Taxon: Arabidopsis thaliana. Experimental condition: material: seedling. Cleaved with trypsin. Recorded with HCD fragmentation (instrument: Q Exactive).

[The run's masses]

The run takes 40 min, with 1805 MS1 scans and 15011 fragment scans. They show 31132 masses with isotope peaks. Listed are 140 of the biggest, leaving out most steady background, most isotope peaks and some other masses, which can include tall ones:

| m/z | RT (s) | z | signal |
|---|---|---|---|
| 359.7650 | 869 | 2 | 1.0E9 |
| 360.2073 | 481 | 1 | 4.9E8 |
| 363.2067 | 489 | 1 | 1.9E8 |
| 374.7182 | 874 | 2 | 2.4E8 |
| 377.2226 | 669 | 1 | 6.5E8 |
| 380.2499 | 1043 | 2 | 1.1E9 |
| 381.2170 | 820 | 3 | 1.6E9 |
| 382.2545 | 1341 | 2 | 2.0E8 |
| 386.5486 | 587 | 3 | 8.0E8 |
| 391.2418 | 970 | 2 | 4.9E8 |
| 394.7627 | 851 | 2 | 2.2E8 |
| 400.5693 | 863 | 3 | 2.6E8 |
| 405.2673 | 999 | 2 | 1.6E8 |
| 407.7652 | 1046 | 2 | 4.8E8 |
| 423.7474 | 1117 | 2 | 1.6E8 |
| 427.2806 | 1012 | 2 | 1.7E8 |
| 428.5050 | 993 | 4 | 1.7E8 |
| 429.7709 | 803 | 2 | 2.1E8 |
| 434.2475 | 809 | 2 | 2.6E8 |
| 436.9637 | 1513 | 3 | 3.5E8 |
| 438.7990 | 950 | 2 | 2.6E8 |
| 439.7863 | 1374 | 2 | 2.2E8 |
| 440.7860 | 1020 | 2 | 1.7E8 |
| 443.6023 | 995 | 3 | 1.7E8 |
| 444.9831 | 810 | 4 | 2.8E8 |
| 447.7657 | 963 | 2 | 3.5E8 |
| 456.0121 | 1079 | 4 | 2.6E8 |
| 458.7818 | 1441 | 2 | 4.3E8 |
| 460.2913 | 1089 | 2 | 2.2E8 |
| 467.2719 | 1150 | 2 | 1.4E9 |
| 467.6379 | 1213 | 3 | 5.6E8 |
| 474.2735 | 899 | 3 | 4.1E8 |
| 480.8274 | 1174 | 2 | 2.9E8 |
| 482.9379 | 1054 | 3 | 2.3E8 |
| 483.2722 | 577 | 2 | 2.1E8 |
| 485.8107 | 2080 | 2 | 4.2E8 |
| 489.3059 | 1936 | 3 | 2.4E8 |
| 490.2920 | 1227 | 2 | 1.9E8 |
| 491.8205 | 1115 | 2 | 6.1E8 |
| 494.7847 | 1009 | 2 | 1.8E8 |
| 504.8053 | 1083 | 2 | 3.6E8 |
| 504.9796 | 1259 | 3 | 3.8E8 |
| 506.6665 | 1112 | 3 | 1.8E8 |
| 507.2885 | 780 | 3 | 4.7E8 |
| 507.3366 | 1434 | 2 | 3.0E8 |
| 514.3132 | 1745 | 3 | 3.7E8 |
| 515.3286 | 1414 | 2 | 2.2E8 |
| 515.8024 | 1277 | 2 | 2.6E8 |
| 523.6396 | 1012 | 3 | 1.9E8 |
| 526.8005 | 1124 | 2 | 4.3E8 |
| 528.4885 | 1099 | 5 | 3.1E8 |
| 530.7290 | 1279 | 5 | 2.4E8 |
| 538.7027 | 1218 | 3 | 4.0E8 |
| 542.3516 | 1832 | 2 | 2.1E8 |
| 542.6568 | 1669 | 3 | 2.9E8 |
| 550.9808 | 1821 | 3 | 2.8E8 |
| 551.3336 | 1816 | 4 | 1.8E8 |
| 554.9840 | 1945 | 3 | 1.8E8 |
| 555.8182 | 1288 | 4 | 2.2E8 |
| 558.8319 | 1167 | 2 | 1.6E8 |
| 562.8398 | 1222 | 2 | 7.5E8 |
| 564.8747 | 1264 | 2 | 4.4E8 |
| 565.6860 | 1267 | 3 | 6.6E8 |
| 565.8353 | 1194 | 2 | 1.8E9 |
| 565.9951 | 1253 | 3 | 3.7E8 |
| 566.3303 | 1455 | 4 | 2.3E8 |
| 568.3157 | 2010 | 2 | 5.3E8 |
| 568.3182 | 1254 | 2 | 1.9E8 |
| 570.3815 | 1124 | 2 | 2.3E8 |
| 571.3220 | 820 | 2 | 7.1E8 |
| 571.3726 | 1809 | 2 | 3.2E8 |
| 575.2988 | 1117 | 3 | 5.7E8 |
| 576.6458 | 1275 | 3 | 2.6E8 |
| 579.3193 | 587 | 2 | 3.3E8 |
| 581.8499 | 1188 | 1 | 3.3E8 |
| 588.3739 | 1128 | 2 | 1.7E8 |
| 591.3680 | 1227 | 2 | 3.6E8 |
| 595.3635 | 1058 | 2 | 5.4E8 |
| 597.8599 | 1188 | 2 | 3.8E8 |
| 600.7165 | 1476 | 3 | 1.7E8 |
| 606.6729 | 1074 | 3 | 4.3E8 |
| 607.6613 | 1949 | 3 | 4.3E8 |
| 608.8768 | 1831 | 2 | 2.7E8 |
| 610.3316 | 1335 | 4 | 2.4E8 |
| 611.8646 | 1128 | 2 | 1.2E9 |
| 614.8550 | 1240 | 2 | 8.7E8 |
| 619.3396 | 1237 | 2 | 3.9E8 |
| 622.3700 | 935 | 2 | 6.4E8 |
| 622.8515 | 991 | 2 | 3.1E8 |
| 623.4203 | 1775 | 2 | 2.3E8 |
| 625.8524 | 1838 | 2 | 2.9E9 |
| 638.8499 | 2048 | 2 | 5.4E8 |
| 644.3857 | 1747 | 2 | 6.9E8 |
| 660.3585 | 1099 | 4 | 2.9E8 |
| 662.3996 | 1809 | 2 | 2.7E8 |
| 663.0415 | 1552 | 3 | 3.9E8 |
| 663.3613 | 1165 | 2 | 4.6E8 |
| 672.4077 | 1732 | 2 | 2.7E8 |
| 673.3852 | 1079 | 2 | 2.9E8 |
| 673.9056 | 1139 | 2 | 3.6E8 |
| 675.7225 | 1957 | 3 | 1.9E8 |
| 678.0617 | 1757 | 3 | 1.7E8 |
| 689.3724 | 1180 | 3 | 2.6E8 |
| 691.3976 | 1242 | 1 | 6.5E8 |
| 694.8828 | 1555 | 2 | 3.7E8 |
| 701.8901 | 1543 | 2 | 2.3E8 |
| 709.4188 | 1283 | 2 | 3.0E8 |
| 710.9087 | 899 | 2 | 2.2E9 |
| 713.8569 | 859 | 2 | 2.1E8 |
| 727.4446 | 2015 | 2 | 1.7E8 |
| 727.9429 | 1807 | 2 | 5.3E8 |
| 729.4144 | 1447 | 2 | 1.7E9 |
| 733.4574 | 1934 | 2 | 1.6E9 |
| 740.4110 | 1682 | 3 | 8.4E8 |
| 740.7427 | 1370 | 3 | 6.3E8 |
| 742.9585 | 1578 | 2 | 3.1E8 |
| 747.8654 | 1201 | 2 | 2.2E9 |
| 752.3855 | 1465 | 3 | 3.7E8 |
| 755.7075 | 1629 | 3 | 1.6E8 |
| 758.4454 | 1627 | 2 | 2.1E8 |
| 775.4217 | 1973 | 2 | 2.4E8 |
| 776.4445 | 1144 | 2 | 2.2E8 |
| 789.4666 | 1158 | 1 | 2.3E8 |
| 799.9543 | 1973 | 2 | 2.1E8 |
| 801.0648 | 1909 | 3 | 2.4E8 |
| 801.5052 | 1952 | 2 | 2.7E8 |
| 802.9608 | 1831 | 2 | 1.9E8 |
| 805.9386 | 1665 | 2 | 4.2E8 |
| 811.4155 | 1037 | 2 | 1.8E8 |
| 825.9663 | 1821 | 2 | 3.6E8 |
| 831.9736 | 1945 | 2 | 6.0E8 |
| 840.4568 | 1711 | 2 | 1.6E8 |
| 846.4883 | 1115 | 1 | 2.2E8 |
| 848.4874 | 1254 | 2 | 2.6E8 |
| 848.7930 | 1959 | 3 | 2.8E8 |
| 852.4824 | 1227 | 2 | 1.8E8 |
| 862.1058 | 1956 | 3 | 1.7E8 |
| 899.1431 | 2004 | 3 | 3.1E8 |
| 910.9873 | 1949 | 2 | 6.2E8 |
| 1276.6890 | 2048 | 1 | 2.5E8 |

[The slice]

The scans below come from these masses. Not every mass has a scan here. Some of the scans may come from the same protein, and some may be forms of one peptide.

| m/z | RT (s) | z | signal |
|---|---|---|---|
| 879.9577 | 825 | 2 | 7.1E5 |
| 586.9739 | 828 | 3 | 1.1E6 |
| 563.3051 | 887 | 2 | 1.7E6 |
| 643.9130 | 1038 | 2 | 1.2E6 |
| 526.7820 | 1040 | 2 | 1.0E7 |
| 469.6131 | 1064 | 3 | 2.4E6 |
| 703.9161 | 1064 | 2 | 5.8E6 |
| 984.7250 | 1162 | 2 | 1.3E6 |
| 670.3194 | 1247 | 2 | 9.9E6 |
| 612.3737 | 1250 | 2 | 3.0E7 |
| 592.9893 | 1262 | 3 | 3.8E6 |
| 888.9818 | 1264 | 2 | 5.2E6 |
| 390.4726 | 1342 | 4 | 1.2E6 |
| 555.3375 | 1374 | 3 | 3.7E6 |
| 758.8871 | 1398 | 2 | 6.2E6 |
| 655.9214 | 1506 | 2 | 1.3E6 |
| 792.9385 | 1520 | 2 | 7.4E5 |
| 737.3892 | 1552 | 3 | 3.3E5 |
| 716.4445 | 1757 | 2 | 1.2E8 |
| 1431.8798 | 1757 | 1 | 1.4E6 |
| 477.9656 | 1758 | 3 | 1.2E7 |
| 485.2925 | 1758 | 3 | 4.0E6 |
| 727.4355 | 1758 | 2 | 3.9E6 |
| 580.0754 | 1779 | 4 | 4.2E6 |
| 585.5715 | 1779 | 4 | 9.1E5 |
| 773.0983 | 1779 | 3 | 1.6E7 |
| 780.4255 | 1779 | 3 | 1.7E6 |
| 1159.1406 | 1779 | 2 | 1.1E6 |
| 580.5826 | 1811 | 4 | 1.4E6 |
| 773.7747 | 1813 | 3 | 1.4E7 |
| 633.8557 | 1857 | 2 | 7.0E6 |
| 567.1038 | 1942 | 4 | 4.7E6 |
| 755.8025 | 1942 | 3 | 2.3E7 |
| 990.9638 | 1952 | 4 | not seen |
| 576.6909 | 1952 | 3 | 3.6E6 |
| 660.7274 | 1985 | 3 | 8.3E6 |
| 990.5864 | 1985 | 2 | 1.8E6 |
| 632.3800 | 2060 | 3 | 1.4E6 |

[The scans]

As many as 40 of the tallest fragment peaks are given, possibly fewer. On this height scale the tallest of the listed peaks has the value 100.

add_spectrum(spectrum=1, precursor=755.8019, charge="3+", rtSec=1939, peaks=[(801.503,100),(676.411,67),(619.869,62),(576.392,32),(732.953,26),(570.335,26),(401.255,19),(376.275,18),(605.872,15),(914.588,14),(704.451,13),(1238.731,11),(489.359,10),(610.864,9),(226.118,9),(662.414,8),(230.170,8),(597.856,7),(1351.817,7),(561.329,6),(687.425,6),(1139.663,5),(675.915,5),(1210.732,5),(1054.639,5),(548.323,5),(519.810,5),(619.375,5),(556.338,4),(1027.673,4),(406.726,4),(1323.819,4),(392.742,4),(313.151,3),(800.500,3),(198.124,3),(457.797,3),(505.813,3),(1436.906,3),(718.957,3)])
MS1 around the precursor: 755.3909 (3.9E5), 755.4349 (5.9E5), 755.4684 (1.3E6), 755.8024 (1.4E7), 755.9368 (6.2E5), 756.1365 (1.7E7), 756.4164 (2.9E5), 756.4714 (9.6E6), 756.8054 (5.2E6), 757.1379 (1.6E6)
Explained peaks: y1 +K(tmt) (376.28) | y2 +L (489.36) | y3 +S (576.39) | y4 +Q (704.45) | y5 +P (801.50) | y5++ (401.26) | y6 +L (914.59) | y6++ (457.80) | y7 +I (1027.67) | b5++ (406.73) | b7++ +LL (519.81) | b8 +T (1139.66) | b8++ (570.34) | b9 +V (1238.73) | b9++ (619.87) | b10 +I (1351.82) | b10++ (676.41) | b11++ +L (732.95) | y4-NH3 (687.43) | y5-NH3++ (392.74) | b8-H2O++ (561.33) | b9-H2O++ (610.86) | a9 (1210.73) | a10 (1323.82) | PQ-CO internal (198.12) | PQ internal (226.12) | PQS internal (313.15) | tag ion (230.17)
Putative IDs: {"(tmt)-AERPELLTVILPQSLK(tmt)": "secure, 99%"}
Protein: hypothetical protein (AT9943_LOCUS9372, A0A7G2EHY1)

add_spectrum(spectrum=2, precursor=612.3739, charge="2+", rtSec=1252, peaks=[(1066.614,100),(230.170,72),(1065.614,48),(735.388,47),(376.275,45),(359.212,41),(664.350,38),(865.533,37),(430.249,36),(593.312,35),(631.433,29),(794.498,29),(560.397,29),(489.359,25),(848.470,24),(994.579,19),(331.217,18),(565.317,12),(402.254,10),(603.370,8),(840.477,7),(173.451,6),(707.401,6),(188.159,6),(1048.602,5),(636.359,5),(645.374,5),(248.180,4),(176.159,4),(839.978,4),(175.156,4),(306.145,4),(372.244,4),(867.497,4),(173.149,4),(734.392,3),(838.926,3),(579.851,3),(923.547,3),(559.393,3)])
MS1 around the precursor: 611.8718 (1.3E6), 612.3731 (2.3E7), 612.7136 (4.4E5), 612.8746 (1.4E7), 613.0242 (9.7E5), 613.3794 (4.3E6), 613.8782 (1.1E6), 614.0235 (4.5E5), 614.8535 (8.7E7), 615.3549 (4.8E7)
Explained peaks: y1 +K(tmt) (376.28) | y2 +L (489.36) | y3 +A (560.40) | y4 +A (631.43) | y5 +Y (794.50) | y6 +A (865.53) | b1 +(tmt)-E (359.21) | b2 +A (430.25) | b3 +Y (593.31) | b4 +A (664.35) | b5 +A (735.39) | b6 +L (848.47) | a1 (331.22) | a2 (402.25) | a3 (565.32) | a4 (636.36) | parent-H2O++ (603.37) | AYA internal (306.15) | tag ion (230.17)
Putative IDs: {"(tmt)-EAYAALK(tmt)": "probable, 95%"}
Protein: Serine--tRNA ligase, cytoplasmic (At5g27470, Q39230)

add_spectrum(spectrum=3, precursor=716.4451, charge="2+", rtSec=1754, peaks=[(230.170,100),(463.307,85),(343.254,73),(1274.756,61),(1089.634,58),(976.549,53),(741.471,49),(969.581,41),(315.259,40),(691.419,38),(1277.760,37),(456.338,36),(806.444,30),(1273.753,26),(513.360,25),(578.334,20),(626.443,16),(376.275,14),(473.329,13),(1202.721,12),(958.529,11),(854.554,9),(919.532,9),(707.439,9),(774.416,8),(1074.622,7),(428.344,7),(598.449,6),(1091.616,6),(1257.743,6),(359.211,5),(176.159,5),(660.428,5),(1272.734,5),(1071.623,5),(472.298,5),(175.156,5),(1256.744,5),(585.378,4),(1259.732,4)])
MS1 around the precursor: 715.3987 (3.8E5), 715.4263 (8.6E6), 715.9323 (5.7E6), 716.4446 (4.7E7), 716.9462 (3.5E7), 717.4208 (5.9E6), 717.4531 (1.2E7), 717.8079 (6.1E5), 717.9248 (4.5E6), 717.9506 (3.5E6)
Explained peaks: y1 +K(tmt) (376.28) | y2 +S (463.31) | y3 +D (578.33) | y4 +I (691.42) | y5 +D (806.44) | y6 +I (919.53) | y7 +G (976.55) | y8 +I (1089.63) | b1 +(tmt)-I (343.25) | b2 +I (456.34) | b3 +G (513.36) | b4 +I (626.44) | b5 +D (741.47) | b6 +I (854.55) | b7 +D (969.58) | y8-H2O (1071.62) | a1 (315.26) | a2 (428.34) | a4 (598.45) | parent-H2O++ (707.44) | tag ion (230.17)
Putative IDs: {"(tmt)-IIGIDIDSK(tmt)": "secure, 99%"}
Protein: Alcohol dehydrogenase class-3 (ADH2, Q96533)

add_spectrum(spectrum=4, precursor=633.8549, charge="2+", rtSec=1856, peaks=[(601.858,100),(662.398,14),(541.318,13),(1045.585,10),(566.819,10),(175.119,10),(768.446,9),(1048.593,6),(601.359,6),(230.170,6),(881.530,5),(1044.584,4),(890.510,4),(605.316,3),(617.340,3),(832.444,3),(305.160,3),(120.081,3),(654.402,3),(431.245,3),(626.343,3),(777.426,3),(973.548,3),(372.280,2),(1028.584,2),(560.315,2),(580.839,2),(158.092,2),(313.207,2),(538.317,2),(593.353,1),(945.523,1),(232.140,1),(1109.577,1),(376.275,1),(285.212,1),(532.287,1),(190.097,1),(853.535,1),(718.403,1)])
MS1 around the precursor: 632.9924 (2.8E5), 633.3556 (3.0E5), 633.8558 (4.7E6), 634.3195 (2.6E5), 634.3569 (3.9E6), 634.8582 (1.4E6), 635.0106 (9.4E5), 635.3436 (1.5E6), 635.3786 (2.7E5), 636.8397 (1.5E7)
Explained peaks: y1 +R (175.12) | y5 (662.40) | y6 +D (777.43) | y7 +L (890.51) | b3 +(tmt)-M(ox)LD (605.32) | b4 +I (718.40) | b5 +N (832.44) | b6 +L (945.52) | y1-NH3 (158.09) | y2-NH3 (305.16) | y4-NH3 (532.29) | b3-CH4SO (541.32) | b4-CH4SO (654.40) | b5-CH4SO (768.45) | b6-CH4SO (881.53) | parent-CH4SO++ (601.86) | F immonium (120.08) | tag ion (230.17)
Putative IDs: {"(tmt)-M(ox)LDINLFR": "secure, 99%"}
Protein: Serine--tRNA ligase, cytoplasmic (At5g27470, Q39230)

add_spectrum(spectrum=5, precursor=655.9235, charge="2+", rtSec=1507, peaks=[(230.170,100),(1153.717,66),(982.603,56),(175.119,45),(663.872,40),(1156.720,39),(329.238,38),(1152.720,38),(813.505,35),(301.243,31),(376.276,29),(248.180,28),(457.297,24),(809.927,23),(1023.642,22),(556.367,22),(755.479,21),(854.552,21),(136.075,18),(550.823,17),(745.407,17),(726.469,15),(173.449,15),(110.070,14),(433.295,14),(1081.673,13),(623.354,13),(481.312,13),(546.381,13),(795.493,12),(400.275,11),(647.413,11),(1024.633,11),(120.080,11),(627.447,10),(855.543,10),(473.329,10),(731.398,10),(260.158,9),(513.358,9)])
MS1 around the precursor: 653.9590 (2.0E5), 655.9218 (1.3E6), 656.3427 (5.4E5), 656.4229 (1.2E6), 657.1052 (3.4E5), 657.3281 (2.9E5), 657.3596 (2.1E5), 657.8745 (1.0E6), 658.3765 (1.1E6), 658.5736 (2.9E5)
Explained peaks: y1 +R (175.12) | y7 (755.48) | y8 +V (854.55) | y9 +Q (982.60) | b1 +(tmt)-V (329.24) | b2 +Q (457.30) | b3 +V (556.37) | b5 +VA (726.47) | b6 +S (813.51) | b8 +PL (1023.64) | y4-NH3 (481.31) | b6-H2O (795.49) | a1 (301.24) | parent-NH3++ (647.41) | tag ion (230.17)
Putative IDs: {"(tmt)-VQVVASPLIR": "secure, 99%"}
Protein: PsbP domain-containing protein 6, chloroplastic (PPD6, Q9LXX5)

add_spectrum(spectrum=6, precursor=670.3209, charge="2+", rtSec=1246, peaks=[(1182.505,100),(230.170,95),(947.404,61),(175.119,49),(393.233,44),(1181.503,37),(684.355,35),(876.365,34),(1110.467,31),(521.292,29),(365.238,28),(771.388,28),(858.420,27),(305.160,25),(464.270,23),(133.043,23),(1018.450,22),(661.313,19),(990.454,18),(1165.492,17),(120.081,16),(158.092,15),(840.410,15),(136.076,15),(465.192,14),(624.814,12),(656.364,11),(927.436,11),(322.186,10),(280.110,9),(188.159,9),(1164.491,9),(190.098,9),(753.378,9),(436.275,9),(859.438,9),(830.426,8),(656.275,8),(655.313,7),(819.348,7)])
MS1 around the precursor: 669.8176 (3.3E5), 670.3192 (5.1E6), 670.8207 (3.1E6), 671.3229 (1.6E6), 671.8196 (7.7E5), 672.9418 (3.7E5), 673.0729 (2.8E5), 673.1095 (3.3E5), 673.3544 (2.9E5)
Explained peaks: y1 +R (175.12) | y2 +F (322.19) | y6 (819.35) | y7 +G (876.37) | y8 +A (947.40) | b1 +(tmt)-Y (393.23) | b2 +A (464.27) | b3 +G (521.29) | b4 +Y (684.36) | b5 +S (771.39) | b6 +S (858.42) | b7 +C(cam) (1018.45) | y1-NH3 (158.09) | y2-NH3 (305.16) | y3-NH3 (465.19) | b5-H2O (753.38) | b6-H2O (840.41) | a1 (365.24) | a2 (436.28) | a4 (656.36) | a6 (830.43) | a7 (990.45) | parent-H2O++ (661.31) | F immonium (120.08) | C(cam) immonium (133.04) | Y immonium (136.08) | tag ion (230.17)
Putative IDs: {"(tmt)-YAGYSSC(cam)FR": "secure, 99%"}
Protein: Serine--tRNA ligase, cytoplasmic (At5g27470, Q39230)

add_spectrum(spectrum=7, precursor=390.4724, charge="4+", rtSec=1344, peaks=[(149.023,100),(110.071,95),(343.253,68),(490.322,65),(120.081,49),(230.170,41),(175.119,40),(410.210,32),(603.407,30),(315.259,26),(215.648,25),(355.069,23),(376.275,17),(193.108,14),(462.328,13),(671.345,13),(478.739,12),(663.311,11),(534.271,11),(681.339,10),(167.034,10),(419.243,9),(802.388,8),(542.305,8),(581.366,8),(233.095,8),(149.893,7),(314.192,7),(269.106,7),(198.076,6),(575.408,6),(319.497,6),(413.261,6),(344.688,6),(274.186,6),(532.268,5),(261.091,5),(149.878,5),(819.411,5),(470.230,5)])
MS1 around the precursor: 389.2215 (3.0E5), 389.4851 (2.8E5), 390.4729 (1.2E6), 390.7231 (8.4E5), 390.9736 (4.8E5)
Explained peaks: y1 +R (175.12) | y3++ +VR (215.65) | y5++ +EE (344.69) | y6 +M (819.41) | y6++ (410.21) | y7++ +H (478.74) | y7+++ (319.50) | b1 +(tmt)-I (343.25) | b2 +F (490.32) | b3 +L (603.41) | y2-NH3 (314.19) | y3-NH3 (413.26) | y4-NH3 (542.31) | y5-NH3 (671.35) | y6-NH3 (802.39) | y7-NH3++ (470.23) | a1 (315.26) | a2 (462.33) | a3 (575.41) | ME-CO internal (233.10) | ME internal (261.09) | HM internal (269.11) | H immonium (110.07) | F immonium (120.08) | tag ion (230.17)
Putative IDs: {"(tmt)-IFLHMEEVRR": "secure, 99%"}
Protein: Protein ORANGE, chloroplastic (OR, Q9FKF4)

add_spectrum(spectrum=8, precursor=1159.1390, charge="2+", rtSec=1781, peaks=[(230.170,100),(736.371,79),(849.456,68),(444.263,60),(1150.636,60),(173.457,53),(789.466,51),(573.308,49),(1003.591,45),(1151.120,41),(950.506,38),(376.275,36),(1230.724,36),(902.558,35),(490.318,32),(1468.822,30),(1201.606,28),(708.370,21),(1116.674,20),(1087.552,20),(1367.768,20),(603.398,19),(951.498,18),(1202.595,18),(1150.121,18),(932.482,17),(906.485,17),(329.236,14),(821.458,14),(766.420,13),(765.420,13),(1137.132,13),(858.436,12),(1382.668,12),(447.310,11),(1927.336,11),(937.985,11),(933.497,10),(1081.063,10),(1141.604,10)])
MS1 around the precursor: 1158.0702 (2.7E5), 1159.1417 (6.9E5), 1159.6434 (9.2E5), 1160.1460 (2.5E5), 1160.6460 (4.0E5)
Explained peaks: y1 +K(tmt) (376.28) | y2 +N (490.32) | y3 +I (603.40) | y5 +GE (789.47) | y6 +L (902.56) | y7 +T (1003.59) | y8 +L (1116.67) | y9 +N (1230.72) | y10 +H (1367.77) | y11 +T (1468.82) | b1 +(tmt)-V (329.24) | b2 +D (444.26) | b3 +E (573.31) | b4 +Y (736.37) | b5 +I (849.46) | b6 +T (950.51) | b7 +H (1087.55) | b8 +N (1201.61) | b10++ +LT (708.37) | b6-H2O (932.48) | a5 (821.46) | parent-H2O++ (1150.12) | parent-NH3++ (1150.64) | tag ion (230.17)
Putative IDs: {"(tmt)-VDEYITHNLTLGEINK(tmt)": "secure, 99%"}
Protein: Alcohol dehydrogenase class-3 (ADH2, Q96533)

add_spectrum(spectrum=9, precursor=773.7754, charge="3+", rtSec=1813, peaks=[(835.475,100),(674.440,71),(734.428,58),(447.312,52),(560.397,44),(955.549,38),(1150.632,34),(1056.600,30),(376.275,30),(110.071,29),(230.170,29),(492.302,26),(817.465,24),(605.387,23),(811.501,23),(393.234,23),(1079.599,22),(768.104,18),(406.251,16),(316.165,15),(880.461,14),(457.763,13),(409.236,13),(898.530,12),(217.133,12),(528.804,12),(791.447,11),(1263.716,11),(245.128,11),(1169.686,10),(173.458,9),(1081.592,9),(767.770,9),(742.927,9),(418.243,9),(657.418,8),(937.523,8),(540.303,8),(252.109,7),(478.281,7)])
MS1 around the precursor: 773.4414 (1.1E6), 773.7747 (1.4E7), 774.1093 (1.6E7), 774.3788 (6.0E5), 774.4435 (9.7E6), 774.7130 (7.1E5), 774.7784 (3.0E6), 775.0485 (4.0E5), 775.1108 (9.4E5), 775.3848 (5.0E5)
Explained peaks: y1 +K(tmt) (376.28) | y2 +A (447.31) | y3 +L (560.40) | y4 +N (674.44) | y5 +H (811.50) | y5++ (406.25) | y6 +S (898.53) | y7 +G (955.55) | y7++ (478.28) | y8 +T (1056.60) | y8++ (528.80) | y9 +L (1169.69) | y12++ +PFA (742.93) | b1 +(tmt)-Y (393.23) | b2 +V (492.30) | b3 +L (605.39) | b4 +E (734.43) | b5 +T (835.48) | b7 +PF (1079.60) | b8 +A (1150.63) | b9 +L (1263.72) | b14++ (880.46) | y4-NH3 (657.42) | b5-H2O (817.47) | parent-H2O+++ (767.77) | parent-NH3+++ (768.10) | PF-CO internal (217.13) | PF internal (245.13) | HN internal (252.11) | PFA internal (316.17) | H immonium (110.07) | tag ion (230.17)
Putative IDs: {"(tmt)-YVLETPFALTGSHNLAK(tmt)": "secure, 99%"}
Protein: PsbP domain-containing protein 6, chloroplastic (PPD6, Q9LXX5)

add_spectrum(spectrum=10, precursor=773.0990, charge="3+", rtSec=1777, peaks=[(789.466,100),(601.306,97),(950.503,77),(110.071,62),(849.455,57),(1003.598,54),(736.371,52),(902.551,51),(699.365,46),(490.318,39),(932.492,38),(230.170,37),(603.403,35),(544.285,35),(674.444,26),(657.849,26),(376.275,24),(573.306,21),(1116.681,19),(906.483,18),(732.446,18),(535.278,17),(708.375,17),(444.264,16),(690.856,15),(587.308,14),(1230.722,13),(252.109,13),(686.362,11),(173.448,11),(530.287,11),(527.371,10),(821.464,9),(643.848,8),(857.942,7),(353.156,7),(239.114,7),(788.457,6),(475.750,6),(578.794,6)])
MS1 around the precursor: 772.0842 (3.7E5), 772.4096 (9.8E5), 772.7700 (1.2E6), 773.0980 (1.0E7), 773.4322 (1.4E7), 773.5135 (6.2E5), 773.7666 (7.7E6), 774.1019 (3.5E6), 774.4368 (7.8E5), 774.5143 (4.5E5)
Same neutral mass as scan 8, in a different charge state and at about the same time. Shared peaks include scan 8's y1, y2, y3, y5, y6, y7, y8 and y9.
Explained peaks: y1 +K(tmt) (376.28) | y2 +N (490.32) | y3 +I (603.40) | y4 +E (732.45) | y5 +G (789.47) | y6 +L (902.55) | y7 +T (1003.60) | y8 +L (1116.68) | y9 +N (1230.72) | b2 +(tmt)-VD (444.26) | b3 +E (573.31) | b4 +Y (736.37) | b5 +I (849.46) | b6 +T (950.50) | b7++ +H (544.29) | b8++ +N (601.31) | b9++ +L (657.85) | b10++ +T (708.38) | b13++ +LGE (857.94) | b6-H2O (932.49) | b7-H2O++ (535.28) | b10-H2O++ (699.37) | a5 (821.46) | TH internal (239.11) | HN internal (252.11) | THN internal (353.16) | H immonium (110.07) | tag ion (230.17)
Putative IDs: {"(tmt)-VDEYITHNLTLGEINK(tmt)": "secure, 99%"}
Protein: Alcohol dehydrogenase class-3 (ADH2, Q96533)

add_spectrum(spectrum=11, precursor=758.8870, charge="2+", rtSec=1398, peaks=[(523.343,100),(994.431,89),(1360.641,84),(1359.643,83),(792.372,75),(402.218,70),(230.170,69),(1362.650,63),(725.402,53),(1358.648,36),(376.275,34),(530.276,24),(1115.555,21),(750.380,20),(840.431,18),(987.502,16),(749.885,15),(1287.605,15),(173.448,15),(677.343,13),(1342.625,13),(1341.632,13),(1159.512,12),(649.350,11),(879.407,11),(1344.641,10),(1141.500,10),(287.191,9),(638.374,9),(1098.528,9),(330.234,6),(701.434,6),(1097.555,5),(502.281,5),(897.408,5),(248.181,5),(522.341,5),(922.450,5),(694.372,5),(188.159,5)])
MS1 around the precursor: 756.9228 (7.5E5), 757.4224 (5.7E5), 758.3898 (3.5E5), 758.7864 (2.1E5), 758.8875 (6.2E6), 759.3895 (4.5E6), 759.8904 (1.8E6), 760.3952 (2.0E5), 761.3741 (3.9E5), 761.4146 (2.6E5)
Explained peaks: y1 +K(tmt) (376.28) | y2 +F (523.34) | y3 +D (638.37) | y4 +S (725.40) | y5 +D (840.43) | y6 +F (987.50) | y7 +Q (1115.56) | b1 +(tmt)-G (287.19) | b2 +D (402.22) | b3 +Q (530.28) | b4 +F (677.34) | b5 +D (792.37) | b6 +S (879.41) | b7 +D (994.43) | b8 +F (1141.50) | y7-H2O (1097.56) | y7-NH3 (1098.53) | a3 (502.28) | a4 (649.35) | parent-H2O++ (749.89) | parent-NH3++ (750.38) | tag ion (230.17)
Putative IDs: {"(tmt)-GDQFDSDFK(tmt)": "secure, 99%"}
Protein: Glutathione S-transferase Z1 (GSTZ1, Q9ZVQ3)

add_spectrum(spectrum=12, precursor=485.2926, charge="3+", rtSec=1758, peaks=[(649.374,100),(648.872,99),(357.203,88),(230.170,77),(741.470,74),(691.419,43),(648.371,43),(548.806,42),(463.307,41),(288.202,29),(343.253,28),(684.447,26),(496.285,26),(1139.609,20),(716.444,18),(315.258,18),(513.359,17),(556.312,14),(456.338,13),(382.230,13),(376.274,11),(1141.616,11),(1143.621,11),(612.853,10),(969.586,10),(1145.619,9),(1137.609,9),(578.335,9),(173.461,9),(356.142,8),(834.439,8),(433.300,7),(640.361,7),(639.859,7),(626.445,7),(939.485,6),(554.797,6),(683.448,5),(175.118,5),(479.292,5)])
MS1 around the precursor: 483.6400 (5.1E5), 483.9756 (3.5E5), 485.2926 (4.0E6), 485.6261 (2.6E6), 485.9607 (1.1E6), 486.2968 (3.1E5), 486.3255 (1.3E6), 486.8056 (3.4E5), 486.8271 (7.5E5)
Against scan 3, this peptide measures about 21.98 Da heavier. Recurring here: that scan's b1, b2, b3, b4, y1, y2, y3 and y4.
Explained peaks: y1 +K(tmt) (376.27) | y2 +S (463.31) | y3 +D (578.34) | y4 +I (691.42) | y8++ (556.31) | b1 +(tmt)-I (343.25) | b2 +I (456.34) | b3 +G (513.36) | b4 +I (626.45) | a1 (315.26) | parent-H2O+++ (479.29) | tag ion (230.17)
Putative IDs: {"(tmt)-IIGIDIDSK(tmt) plus a sodium ion in place of a proton (+21.982 Da), site not determined": "probable, 90%"}
Protein: Alcohol dehydrogenase class-3 (ADH2, Q96533)

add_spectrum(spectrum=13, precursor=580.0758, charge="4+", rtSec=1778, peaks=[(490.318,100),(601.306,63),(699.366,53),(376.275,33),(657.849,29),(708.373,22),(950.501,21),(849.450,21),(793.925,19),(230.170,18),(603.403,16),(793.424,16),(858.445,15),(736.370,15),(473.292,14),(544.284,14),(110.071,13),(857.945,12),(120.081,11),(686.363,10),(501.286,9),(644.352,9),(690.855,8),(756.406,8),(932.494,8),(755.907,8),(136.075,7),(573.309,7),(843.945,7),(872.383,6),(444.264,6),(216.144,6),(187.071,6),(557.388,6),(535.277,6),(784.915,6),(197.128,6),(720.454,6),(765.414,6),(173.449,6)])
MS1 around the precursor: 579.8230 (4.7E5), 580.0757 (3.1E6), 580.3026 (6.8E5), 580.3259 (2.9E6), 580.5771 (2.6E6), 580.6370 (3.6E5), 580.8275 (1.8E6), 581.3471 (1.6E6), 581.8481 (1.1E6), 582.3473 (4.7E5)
The same neutral mass as scan 10, in a different charge state and at about the same time. Shared peaks include that scan's b7++, b8++, b9++, b10++, b13++, y1, y2 and y3.
Explained peaks: y1 +K(tmt) (376.28) | y2 +N (490.32) | y3 +I (603.40) | b2 +(tmt)-VD (444.26) | b3 +E (573.31) | b4 +Y (736.37) | b5 +I (849.45) | b6 +T (950.50) | b7++ +H (544.28) | b8++ +N (601.31) | b9++ +L (657.85) | b10++ +T (708.37) | b12++ +LG (793.42) | b13++ +E (857.95) | y2-NH3 (473.29) | b6-H2O (932.49) | b7-H2O++ (535.28) | b10-H2O++ (699.37) | b11-H2O++ (755.91) | b11-NH3++ (756.41) | b12-NH3++ (784.92) | GE internal (187.07) | H immonium (110.07) | Y immonium (136.08) | tag ion (230.17) | b12++ 13C (793.93) | b13++ 13C (858.45)
Putative IDs: {"(tmt)-VDEYITHNLTLGEINK(tmt)": "secure, 99%"}
Protein: Alcohol dehydrogenase class-3 (ADH2, Q96533)

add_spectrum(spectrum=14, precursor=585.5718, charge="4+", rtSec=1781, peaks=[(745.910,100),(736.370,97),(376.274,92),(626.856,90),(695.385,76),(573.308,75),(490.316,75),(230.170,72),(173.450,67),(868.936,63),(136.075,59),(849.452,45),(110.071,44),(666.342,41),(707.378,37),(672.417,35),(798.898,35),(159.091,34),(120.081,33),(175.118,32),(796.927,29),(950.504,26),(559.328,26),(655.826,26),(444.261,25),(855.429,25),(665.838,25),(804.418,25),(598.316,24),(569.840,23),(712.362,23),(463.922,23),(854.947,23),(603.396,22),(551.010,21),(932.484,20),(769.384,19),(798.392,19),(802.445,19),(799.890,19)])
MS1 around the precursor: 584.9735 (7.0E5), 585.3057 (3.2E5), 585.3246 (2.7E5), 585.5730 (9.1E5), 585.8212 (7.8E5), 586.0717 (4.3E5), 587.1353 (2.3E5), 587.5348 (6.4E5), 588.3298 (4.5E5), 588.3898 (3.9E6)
Compared with scan 10, the neutral mass is about 21.98 Da heavier. The peaks in common include scan 10's b2, b3, b4, b5, b6, y1, y2 and y3. Moved by the same mass, divided by the ion's charge: that scan's b13++ to 868.94.
Explained peaks: y1 +K(tmt) (376.27) | y2 +N (490.32) | y3 +I (603.40) | y8++ (569.84) | y9++ +N (626.86) | y10++ +H (695.39) | y10+++ (463.92) | y11++ +T (745.91) | y12++ +I (802.45) | b2 +(tmt)-VD (444.26) | b3 +E (573.31) | b4 +Y (736.37) | b5 +I (849.45) | b6 +T (950.50) | b13++ (868.94) | b6-H2O (932.48) | H immonium (110.07) | Y immonium (136.08) | tag ion (230.17)
Putative IDs: {"(tmt)-VDEYITHNLTLGEINK(tmt), carrying a sodium ion in place of a proton (+21.982 Da) at an undetermined site": "probable, 90%"}
Protein: Alcohol dehydrogenase class-3 (ADH2, Q96533)

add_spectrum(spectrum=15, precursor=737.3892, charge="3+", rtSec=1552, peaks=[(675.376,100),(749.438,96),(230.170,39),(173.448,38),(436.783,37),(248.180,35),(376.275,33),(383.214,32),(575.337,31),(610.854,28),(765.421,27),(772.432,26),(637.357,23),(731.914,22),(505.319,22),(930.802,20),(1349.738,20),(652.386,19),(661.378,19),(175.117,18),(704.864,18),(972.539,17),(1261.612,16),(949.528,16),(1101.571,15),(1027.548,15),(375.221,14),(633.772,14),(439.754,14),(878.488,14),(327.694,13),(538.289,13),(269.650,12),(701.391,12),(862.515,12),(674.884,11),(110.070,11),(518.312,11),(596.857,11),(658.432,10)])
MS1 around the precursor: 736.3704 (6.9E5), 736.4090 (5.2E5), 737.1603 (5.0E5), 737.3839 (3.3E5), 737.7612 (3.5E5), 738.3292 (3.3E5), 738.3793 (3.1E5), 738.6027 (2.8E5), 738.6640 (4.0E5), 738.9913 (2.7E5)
Explained peaks: y1 +R (175.12) | y6 (701.39) | y7 +A (772.43) | y9 +SL (972.54) | y10 +E (1101.57) | y11 +C(cam) (1261.61) | b3 +(tmt)-HGN (538.29) | b3++ (269.65) | b4 +V (637.36) | b5 +Q (765.42) | b5++ (383.21) | b6 +L (878.49) | b6++ (439.75) | b7 +A (949.53) | H immonium (110.07) | tag ion (230.17)
Putative IDs: {"(tmt)-HGNVQLAC(cam)ESLAQVALDR": "secure, 99%"}
Protein: Protein phosphatase 2C 57 (PPH1, P49599)

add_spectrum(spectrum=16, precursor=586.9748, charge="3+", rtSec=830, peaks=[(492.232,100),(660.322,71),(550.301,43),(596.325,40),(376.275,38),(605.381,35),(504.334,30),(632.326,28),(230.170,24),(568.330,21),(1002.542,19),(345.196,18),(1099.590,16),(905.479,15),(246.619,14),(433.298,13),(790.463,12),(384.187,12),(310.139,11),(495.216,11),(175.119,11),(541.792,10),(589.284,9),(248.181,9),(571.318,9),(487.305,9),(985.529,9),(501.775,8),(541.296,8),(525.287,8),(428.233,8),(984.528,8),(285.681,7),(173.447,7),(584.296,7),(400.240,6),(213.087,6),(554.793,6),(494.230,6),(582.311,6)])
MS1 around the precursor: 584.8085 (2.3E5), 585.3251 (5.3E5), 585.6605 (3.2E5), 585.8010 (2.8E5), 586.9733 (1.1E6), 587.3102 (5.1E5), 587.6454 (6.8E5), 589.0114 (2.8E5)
Explained peaks: y1 +K(tmt) (376.28) | y2 +Q (504.33) | y3 +T (605.38) | y5 +GQ (790.46) | y7 +PD (1002.54) | y7++ (501.78) | y8 +P (1099.59) | y8++ (550.30) | b1 +(tmt)-D (345.20) | b2 +M(ox) (492.23) | b3 +P (589.28) | b4 +A (660.32) | y2-NH3 (487.31) | y7-H2O (984.53) | y8-H2O++ (541.30) | y8-NH3++ (541.79) | b2-CH4SO (428.23) | b3-CH4SO (525.29) | b4-CH4SO (596.33) | a4 (632.33) | PD internal (213.09) | PPD internal (310.14) | PPDGQ internal (495.22) | tag ion (230.17) | y7-H2O 13C (985.53)
Putative IDs: {"(tmt)-DM(ox)PAPPDGQTQK(tmt)": "secure, 99%"}
Protein: Hyperosmolality-gated Ca2+ permeable channel 3.1 (OSCA3.1, Q9C8G5)

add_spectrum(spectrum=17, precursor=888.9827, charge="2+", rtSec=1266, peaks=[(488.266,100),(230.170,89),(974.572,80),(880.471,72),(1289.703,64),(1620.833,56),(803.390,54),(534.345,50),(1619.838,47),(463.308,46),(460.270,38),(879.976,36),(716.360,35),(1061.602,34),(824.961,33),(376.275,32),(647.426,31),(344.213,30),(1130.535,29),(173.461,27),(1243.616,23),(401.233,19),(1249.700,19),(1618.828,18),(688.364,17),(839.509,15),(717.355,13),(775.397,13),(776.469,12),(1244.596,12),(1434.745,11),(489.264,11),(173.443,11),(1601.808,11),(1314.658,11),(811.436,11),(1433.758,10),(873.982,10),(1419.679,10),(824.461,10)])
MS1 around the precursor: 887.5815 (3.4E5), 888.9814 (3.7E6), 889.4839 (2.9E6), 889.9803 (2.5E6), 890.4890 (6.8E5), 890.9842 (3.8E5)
Explained peaks: y1 +K(tmt) (376.28) | y2 +S (463.31) | y3 +A (534.35) | y4 +I (647.43) | y5 +E (776.47) | y7 +PT (974.57) | y8 +S (1061.60) | y10 +PM (1289.70) | y12 +GS (1433.76) | b1 +(tmt)-N (344.21) | b2 +G (401.23) | b3 +S (488.27) | b5 +PM (716.36) | b6 +S (803.39) | b9 +PTE (1130.54) | b10 +I (1243.62) | b11 +A (1314.66) | a3 (460.27) | a5 (688.36) | a6 (775.40) | parent-H2O++ (879.98) | parent-NH3++ (880.47) | tag ion (230.17)
Putative IDs: {"(tmt)-NGSPMSPTEIASK(tmt)": "secure, 99%"}
Protein: Flavone 3'-O-methyltransferase 1 (OMT1, Q9FK25)

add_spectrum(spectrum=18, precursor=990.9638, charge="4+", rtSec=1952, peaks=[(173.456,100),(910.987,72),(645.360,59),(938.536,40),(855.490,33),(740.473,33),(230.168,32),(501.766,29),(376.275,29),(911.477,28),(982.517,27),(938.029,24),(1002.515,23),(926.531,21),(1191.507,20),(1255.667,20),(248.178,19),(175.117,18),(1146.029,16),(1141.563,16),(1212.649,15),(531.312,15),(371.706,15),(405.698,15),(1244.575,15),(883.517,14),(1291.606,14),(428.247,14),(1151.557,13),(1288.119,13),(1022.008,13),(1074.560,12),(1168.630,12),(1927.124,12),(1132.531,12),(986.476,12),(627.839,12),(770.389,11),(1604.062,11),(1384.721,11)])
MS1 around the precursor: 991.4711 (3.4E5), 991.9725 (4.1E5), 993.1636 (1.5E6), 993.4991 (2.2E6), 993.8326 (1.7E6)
Explained peaks: none
Putative IDs: no reliable match

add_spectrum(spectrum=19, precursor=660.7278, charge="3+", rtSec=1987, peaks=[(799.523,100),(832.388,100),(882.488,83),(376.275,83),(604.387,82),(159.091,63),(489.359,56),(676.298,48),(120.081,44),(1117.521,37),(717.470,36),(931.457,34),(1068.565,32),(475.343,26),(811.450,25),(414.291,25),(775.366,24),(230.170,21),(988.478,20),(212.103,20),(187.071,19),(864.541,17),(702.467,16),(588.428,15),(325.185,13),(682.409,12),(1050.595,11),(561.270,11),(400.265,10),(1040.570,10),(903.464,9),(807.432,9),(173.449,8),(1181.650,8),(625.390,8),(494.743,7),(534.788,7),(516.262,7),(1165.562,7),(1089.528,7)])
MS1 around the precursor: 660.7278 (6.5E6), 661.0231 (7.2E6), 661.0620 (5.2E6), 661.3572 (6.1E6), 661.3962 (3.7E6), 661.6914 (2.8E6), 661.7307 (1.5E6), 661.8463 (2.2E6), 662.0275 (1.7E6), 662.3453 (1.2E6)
Explained peaks: y1 +K(tmt) (376.28) | y2 +V (475.34) | y3 +L (588.43) | y4 +N (702.47) | y5 +P (799.52) | y5++ (400.27) | b2 +(tmt)-AL (414.29) | b4 +PN (625.39) | b5 +G (682.41) | b6 +E (811.45) | b7 +A (882.49) | b8 +W (1068.57) | b9 +I (1181.65) | a8 (1040.57) | GE internal (187.07) | PN internal (212.10) | LPN internal (325.19) | W immonium (159.09) | tag ion (230.17)
Putative IDs: {"(tmt)-ALPNGEAWIPNLVK(tmt)": "secure, 99%"}
Protein: Translocase of chloroplast 33, chloroplastic (TOC33, O23680)
Likely co-fragmented peptide: (tmt)-SEDDVGVGEFLDLK(tmt), charge 3, m/z 661.02; its peaks: y2 (489.36) | b3 (561.27) | y3 (604.39) | b4 (676.30) | y4 (717.47) | b5 (775.37) | b6 (832.39) | y5 (864.54) | b7 (931.46) | b8 (988.48) | y7 (1050.60) | b9 (1117.52)

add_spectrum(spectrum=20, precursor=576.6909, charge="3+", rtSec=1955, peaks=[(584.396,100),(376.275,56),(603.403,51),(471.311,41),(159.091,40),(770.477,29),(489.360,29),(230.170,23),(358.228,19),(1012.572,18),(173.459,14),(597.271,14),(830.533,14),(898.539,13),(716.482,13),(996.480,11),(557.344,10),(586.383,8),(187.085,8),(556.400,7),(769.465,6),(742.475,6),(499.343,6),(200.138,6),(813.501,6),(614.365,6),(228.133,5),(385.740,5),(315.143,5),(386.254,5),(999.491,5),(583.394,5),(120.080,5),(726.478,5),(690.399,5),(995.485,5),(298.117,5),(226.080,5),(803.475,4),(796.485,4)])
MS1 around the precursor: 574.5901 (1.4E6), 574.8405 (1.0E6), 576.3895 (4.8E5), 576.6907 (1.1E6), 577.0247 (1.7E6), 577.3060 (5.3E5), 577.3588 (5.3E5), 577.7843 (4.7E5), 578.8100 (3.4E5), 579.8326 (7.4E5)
Explained peaks: y1 +K(tmt) (376.28) | y2 +I (489.36) | y3 +N (603.40) | y4 +L (716.48) | y5 +N (830.53) | b1 +(tmt)-Q (358.23) | b2 +L (471.31) | b3 +L (584.40) | b4 +W (770.48) | b5 +Q (898.54) | b6 +N (1012.57) | y3-NH3 (586.38) | y5-NH3 (813.50) | a3 (556.40) | NL-CO internal (200.14) | NL internal (228.13) | WQ internal (315.14) | W immonium (159.09) | tag ion (230.17)
Putative IDs: {"(tmt)-QLLWQNLNIK(tmt)": "secure, 99%"}
Protein: Hyperosmolality-gated Ca2+ permeable channel 3.1 (OSCA3.1, Q9C8G5)

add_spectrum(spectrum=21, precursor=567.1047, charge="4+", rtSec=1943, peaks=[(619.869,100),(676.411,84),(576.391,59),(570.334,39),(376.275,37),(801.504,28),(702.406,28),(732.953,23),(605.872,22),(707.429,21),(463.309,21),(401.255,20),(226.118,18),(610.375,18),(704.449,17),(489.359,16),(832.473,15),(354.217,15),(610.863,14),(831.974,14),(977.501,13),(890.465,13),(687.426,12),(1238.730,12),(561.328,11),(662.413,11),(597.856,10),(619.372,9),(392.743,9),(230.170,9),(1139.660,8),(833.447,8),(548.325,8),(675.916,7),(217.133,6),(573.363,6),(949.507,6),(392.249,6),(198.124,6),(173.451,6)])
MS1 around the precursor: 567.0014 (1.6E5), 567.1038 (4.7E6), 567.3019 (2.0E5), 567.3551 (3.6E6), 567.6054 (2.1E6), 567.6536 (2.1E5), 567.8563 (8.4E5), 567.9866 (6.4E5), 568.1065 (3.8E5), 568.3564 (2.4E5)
The same neutral mass as scan 1, in a different charge state and at about the same time. The peaks in common include that scan's b10++, b11++, y1, y2, y3, y4, y5 and y5++.
Explained peaks: y1 +K(tmt) (376.28) | y2 +L (489.36) | y3 +S (576.39) | y4 +Q (704.45) | y5 +P (801.50) | y5++ (401.26) | b8 (1139.66) | b8++ (570.33) | b9 +V (1238.73) | b9++ (619.87) | b10++ +I (676.41) | b11++ +L (732.95) | y4-NH3 (687.43) | y5-H2O++ (392.25) | y5-NH3++ (392.74) | b8-H2O++ (561.33) | b9-H2O++ (610.86) | PQ-CO internal (198.12) | PQ internal (226.12) | tag ion (230.17)
Putative IDs: {"(tmt)-AERPELLTVILPQSLK(tmt)": "secure, 99%"}
Protein: hypothetical protein (AT9943_LOCUS9372, A0A7G2EHY1)

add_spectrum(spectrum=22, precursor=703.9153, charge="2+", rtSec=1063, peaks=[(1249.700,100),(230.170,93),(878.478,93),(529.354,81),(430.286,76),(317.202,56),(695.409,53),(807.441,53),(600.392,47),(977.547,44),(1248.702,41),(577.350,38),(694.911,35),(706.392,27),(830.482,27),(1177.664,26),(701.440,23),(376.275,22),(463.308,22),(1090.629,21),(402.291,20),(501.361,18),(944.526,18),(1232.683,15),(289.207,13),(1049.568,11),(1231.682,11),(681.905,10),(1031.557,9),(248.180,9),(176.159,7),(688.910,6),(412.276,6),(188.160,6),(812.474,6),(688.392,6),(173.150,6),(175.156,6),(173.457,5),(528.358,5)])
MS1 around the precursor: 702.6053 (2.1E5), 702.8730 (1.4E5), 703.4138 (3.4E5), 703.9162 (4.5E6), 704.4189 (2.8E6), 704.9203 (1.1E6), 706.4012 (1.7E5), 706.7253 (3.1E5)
Explained peaks: y1 +K(tmt) (376.28) | y2 +S (463.31) | y3 +N (577.35) | y4 +E (706.39) | y5 +T (807.44) | y6 +A (878.48) | y7 +V (977.55) | y8 +L (1090.63) | b1 +(tmt)-S (317.20) | b2 +L (430.29) | b3 +V (529.35) | b4 +A (600.39) | b5 +T (701.44) | b6 +E (830.48) | b7 +N (944.53) | b8 +S (1031.56) | b2-H2O (412.28) | b6-H2O (812.47) | a1 (289.21) | a2 (402.29) | a3 (501.36) | parent-H2O++ (694.91) | parent-NH3++ (695.41) | tag ion (230.17)
Putative IDs: {"(tmt)-SLVATENSK(tmt)": "secure, 99%"}
Protein: Hyperosmolality-gated Ca2+ permeable channel 3.1 (OSCA3.1, Q9C8G5)

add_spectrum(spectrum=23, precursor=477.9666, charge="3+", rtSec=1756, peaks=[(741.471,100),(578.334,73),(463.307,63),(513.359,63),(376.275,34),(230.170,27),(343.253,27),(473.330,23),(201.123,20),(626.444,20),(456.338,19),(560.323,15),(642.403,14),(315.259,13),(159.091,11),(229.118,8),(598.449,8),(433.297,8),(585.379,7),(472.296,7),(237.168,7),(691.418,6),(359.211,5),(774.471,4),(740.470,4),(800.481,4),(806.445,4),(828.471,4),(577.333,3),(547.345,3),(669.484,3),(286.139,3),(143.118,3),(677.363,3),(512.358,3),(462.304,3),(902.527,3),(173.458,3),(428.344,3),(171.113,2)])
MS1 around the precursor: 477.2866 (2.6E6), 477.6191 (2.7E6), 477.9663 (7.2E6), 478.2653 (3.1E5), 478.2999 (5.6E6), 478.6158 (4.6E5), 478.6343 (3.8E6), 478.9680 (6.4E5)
The same neutral mass as scan 3, in a different charge state and at about the same time. Shared peaks include scan 3's b3, b4, b5, y1, y2, y3, y4 and y5.
Explained peaks: y1 +K(tmt) (376.28) | y2 +S (463.31) | y3 +D (578.33) | y4 +I (691.42) | y5 +D (806.45) | b1 +(tmt)-I (343.25) | b2 +I (456.34) | b3 +G (513.36) | b4 +I (626.44) | b5 +D (741.47) | y3-H2O (560.32) | a1 (315.26) | a2 (428.34) | a4 (598.45) | IG-CO internal (143.12) | IG internal (171.11) | ID-CO internal (201.12) | ID internal (229.12) | GID internal (286.14) | tag ion (230.17)
Putative IDs: {"(tmt)-IIGIDIDSK(tmt)": "secure, 99%"}
Protein: Alcohol dehydrogenase class-3 (ADH2, Q96533)

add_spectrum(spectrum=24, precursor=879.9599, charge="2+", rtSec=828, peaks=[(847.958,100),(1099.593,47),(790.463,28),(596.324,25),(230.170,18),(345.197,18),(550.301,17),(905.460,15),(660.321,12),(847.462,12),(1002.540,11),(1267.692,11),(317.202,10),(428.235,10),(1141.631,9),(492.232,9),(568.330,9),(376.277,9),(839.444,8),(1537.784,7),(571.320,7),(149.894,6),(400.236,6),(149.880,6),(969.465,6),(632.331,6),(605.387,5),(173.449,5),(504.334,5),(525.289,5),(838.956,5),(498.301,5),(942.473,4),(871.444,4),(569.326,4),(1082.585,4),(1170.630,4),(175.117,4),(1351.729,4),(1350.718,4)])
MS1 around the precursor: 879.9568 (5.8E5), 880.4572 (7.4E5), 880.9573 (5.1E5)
The same neutral mass as scan 16, in a different charge state and at about the same time. The peaks in common include scan 16's b4, y1, y2, y3, y5, y7, y8 and y8++.
Explained peaks: y1 +K(tmt) (376.28) | y2 +Q (504.33) | y3 +T (605.39) | y5 +GQ (790.46) | y7 +PD (1002.54) | y8 +P (1099.59) | y8++ (550.30) | y9 +A (1170.63) | y10 +P (1267.69) | b1 +(tmt)-D (345.20) | b2 +M(ox) (492.23) | b4 +PA (660.32) | y11-CH4SO (1350.72) | b2-CH4SO (428.24) | b3-CH4SO (525.29) | b4-CH4SO (596.32) | b7-CH4SO (905.46) | a1 (317.20) | a4 (632.33) | parent-CH4SO++ (847.96) | parent-NH3++ (871.44) | tag ion (230.17) | y11-CH4SO 13C (1351.73)
Putative IDs: {"(tmt)-DM(ox)PAPPDGQTQK(tmt)": "secure, 99%"}
Protein: Hyperosmolality-gated Ca2+ permeable channel 3.1 (OSCA3.1, Q9C8G5)

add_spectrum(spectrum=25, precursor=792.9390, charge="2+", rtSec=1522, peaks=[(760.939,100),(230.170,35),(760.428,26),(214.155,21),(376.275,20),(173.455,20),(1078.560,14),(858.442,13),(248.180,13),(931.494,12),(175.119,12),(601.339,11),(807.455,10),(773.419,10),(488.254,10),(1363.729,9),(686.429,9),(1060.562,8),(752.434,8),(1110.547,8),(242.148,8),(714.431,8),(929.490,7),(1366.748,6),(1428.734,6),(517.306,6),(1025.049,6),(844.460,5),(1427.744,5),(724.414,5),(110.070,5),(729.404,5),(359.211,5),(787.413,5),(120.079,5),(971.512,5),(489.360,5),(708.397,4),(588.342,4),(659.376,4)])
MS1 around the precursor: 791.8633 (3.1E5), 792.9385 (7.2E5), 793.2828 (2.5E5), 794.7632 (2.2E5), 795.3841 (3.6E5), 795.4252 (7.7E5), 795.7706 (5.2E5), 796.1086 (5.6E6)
Explained peaks: y1 +K(tmt) (376.28) | y4 +NSF (724.41) | b1 +(tmt)-E (359.21) | b2 +E (488.25) | b3 +L (601.34) | y5-CH4SO (807.46) | parent-CH4SO++ (760.94) | F immonium (120.08) | tag ion (230.17)
Putative IDs: {"(tmt)-EELIM(ox)NSFK(tmt)": "probable, 90%"}
Protein: Probable pectate lyase 18 (At4g24780, Q9C5M8) (or a close relative)

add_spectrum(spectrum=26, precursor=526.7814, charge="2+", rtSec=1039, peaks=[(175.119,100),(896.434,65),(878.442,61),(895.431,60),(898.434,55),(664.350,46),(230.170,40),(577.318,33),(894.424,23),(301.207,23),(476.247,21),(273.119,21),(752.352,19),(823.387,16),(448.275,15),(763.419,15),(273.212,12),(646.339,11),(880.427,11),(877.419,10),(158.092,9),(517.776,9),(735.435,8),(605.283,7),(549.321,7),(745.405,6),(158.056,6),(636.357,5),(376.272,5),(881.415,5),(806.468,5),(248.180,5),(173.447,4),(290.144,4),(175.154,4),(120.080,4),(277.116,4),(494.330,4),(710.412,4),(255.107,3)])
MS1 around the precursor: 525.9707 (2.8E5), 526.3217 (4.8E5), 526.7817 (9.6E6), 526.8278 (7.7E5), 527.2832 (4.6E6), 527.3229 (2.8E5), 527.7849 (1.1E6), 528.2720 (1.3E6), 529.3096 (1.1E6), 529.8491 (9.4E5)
Explained peaks: y1 +R (175.12) | y2 +D (290.14) | y4 +SV (476.25) | y5 +E (605.28) | y6 +F (752.35) | b1 +(tmt)-A (301.21) | b2 +F (448.28) | b3 +E (577.32) | b4 +S (664.35) | b5 +V (763.42) | b6 +D (878.44) | y1-NH3 (158.09) | y2-NH3 (273.12) | b4-H2O (646.34) | b5-H2O (745.41) | a1 (273.21) | a3 (549.32) | a4 (636.36) | parent-H2O++ (517.78) | FE internal (277.12) | F immonium (120.08) | tag ion (230.17)
Putative IDs: {"(tmt)-AFESVDR": "secure, 99%"}
Protein: Protein phosphatase 2C 57 (PPH1, P49599)

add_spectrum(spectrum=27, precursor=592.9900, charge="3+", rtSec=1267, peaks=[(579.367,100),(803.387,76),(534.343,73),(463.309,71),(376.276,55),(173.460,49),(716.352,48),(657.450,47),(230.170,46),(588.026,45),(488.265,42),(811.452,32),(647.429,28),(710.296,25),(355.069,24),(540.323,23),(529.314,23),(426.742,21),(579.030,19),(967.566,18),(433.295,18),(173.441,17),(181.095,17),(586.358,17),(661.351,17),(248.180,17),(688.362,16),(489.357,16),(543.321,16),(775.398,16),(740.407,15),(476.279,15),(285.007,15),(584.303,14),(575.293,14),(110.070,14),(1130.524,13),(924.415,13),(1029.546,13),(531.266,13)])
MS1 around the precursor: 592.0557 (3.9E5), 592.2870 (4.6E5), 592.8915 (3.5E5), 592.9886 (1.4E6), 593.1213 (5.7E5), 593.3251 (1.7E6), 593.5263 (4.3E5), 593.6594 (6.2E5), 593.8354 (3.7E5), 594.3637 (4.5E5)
Same neutral mass as scan 17, at another charge and at about the same time. Recurring here: scan 17's b3, b5, b6, b9, y1, y2, y3 and y4.
Explained peaks: y1 +K(tmt) (376.28) | y2 +S (463.31) | y3 +A (534.34) | y4 +I (647.43) | b3 +(tmt)-NGS (488.27) | b5 +PM (716.35) | b6 +S (803.39) | b9 +PTE (1130.52) | a5 (688.36) | a6 (775.40) | tag ion (230.17)
Putative IDs: {"(tmt)-NGSPMSPTEIASK(tmt)": "secure, 99%"}
Protein: Flavone 3'-O-methyltransferase 1 (OMT1, Q9FK25)

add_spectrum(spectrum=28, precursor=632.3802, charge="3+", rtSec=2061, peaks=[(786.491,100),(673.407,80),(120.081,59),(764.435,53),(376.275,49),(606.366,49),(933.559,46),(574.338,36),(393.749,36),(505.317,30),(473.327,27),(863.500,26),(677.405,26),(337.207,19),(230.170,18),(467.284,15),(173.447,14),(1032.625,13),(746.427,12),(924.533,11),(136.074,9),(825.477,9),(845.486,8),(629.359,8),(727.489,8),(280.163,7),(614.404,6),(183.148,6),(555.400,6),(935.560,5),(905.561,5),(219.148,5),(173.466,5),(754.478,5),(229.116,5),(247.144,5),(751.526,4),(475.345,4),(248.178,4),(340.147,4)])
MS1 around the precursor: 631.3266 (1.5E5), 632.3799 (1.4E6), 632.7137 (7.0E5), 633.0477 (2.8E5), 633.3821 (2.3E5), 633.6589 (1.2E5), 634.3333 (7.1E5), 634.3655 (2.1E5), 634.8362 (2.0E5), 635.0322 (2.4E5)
Explained peaks: y1 +K(tmt) (376.28) | y2 +E (505.32) | y3 +T (606.37) | y4 +A (677.41) | y5 +S (764.44) | y6 +V (863.50) | b4 (574.34) | b5 +V (673.41) | b6 +L (786.49) | b7 +F (933.56) | b8 +V (1032.63) | y5-H2O (746.43) | y6-H2O (845.49) | a7 (905.56) | FV-CO internal (219.15) | FV internal (247.14) | F immonium (120.08) | tag ion (230.17)
Putative IDs: {"(tmt)-GSTVVLFVVSATEK(tmt)": "secure, 99%"}
Protein: PsbP domain-containing protein 6, chloroplastic (PPD6, Q9LXX5)

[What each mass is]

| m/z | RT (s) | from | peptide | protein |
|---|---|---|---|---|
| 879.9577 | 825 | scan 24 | (tmt)-DM(ox)PAPPDGQTQK(tmt) | OSCA3.1 |
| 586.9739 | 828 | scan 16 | (tmt)-DM(ox)PAPPDGQTQK(tmt) | OSCA3.1 |
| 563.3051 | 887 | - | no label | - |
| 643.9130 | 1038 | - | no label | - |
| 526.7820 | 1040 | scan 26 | (tmt)-AFESVDR | PPH1 |
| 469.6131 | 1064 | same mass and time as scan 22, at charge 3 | (tmt)-SLVATENSK(tmt) | OSCA3.1 |
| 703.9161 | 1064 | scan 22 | (tmt)-SLVATENSK(tmt) | OSCA3.1 |
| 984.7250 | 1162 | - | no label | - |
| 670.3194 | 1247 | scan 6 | (tmt)-YAGYSSC(cam)FR | At5g27470 |
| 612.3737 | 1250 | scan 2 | (tmt)-EAYAALK(tmt) | At5g27470 |
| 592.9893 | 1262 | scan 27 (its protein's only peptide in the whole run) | (tmt)-NGSPMSPTEIASK(tmt) | OMT1 (rests on one peptide) |
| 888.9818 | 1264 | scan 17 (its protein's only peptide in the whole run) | (tmt)-NGSPMSPTEIASK(tmt) | OMT1 (rests on one peptide) |
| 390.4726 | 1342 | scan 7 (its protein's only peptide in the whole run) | (tmt)-IFLHMEEVRR | OR (rests on one peptide) |
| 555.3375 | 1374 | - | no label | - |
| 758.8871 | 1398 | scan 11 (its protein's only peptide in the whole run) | (tmt)-GDQFDSDFK(tmt) | GSTZ1 (rests on one peptide) |
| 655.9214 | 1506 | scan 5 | (tmt)-VQVVASPLIR | PPD6 |
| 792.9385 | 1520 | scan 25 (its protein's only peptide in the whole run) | (tmt)-EELIM(ox)NSFK(tmt) | At4g24780 (or a close relative) (rests on one peptide) |
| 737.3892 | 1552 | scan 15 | (tmt)-HGNVQLAC(cam)ESLAQVALDR | PPH1 |
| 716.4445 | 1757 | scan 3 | (tmt)-IIGIDIDSK(tmt) | ADH2 |
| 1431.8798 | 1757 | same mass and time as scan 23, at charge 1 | (tmt)-IIGIDIDSK(tmt) | ADH2 |
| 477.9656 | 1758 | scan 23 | (tmt)-IIGIDIDSK(tmt) | ADH2 |
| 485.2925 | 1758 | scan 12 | (tmt)-IIGIDIDSK(tmt) and a sodium ion in place of a proton (+21.982 Da), position not fixed by the fragments | ADH2 |
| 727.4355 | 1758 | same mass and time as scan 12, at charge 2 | (tmt)-IIGIDIDSK(tmt) with a sodium ion in place of a proton (+21.982 Da); the site is not settled | ADH2 |
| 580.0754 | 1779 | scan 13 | (tmt)-VDEYITHNLTLGEINK(tmt) | ADH2 |
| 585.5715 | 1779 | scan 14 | (tmt)-VDEYITHNLTLGEINK(tmt) with a sodium ion in place of a proton (+21.982 Da) (unlocalised) | ADH2 |
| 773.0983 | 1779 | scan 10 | (tmt)-VDEYITHNLTLGEINK(tmt) | ADH2 |
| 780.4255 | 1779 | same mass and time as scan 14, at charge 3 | (tmt)-VDEYITHNLTLGEINK(tmt), carrying a sodium ion in place of a proton (+21.982 Da) at an undetermined site | ADH2 |
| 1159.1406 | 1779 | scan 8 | (tmt)-VDEYITHNLTLGEINK(tmt) | ADH2 |
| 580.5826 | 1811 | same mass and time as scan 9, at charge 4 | (tmt)-YVLETPFALTGSHNLAK(tmt) | PPD6 |
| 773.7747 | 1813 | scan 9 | (tmt)-YVLETPFALTGSHNLAK(tmt) | PPD6 |
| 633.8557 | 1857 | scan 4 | (tmt)-M(ox)LDINLFR | At5g27470 |
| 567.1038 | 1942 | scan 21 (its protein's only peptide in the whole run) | (tmt)-AERPELLTVILPQSLK(tmt) | hypothetical protein (A0A7G2EHY1) (rests on one peptide) |
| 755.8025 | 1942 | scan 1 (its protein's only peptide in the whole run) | (tmt)-AERPELLTVILPQSLK(tmt) | hypothetical protein (A0A7G2EHY1) (rests on one peptide) |
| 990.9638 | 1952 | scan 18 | no label | - |
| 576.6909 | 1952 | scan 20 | (tmt)-QLLWQNLNIK(tmt) | OSCA3.1 |
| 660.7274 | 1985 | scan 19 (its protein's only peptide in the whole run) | (tmt)-ALPNGEAWIPNLVK(tmt) | TOC33 (rests on one peptide) |
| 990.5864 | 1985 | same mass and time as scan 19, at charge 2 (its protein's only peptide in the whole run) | (tmt)-ALPNGEAWIPNLVK(tmt) | TOC33 (rests on one peptide) |
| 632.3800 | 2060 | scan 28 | (tmt)-GSTVVLFVVSATEK(tmt) | PPD6 |

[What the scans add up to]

- Scans 2, 4 and 6: 3 peptides of Serine--tRNA ligase, cytoplasmic (At5g27470, Q39230). These scans cover residues 1-8, 96-102 and 261-269 of its 451 residues.
- Scans 3, 8, 10, 12, 13, 14 and 23: 2 peptides of Alcohol dehydrogenase class-3 (ADH2, Q96533). These scans cover residues 222-230 and 345-360 of its 379 residues.
- Scans 5, 9 and 28: 3 peptides of PsbP domain-containing protein 6, chloroplastic (PPD6, Q9LXX5). These scans cover residues 149-158, 210-226 and 231-244 of its 262 residues.
- Scans 15 and 26: 2 peptides of Protein phosphatase 2C 57 (PPH1, P49599). These scans cover residues 137-143 and 318-335 of its 388 residues.
- Scans 16, 20, 22 and 24: 3 peptides of Hyperosmolality-gated Ca2+ permeable channel 3.1 (OSCA3.1, Q9C8G5). These scans cover residues 198-209, 227-235 and 346-355 of its 724 residues.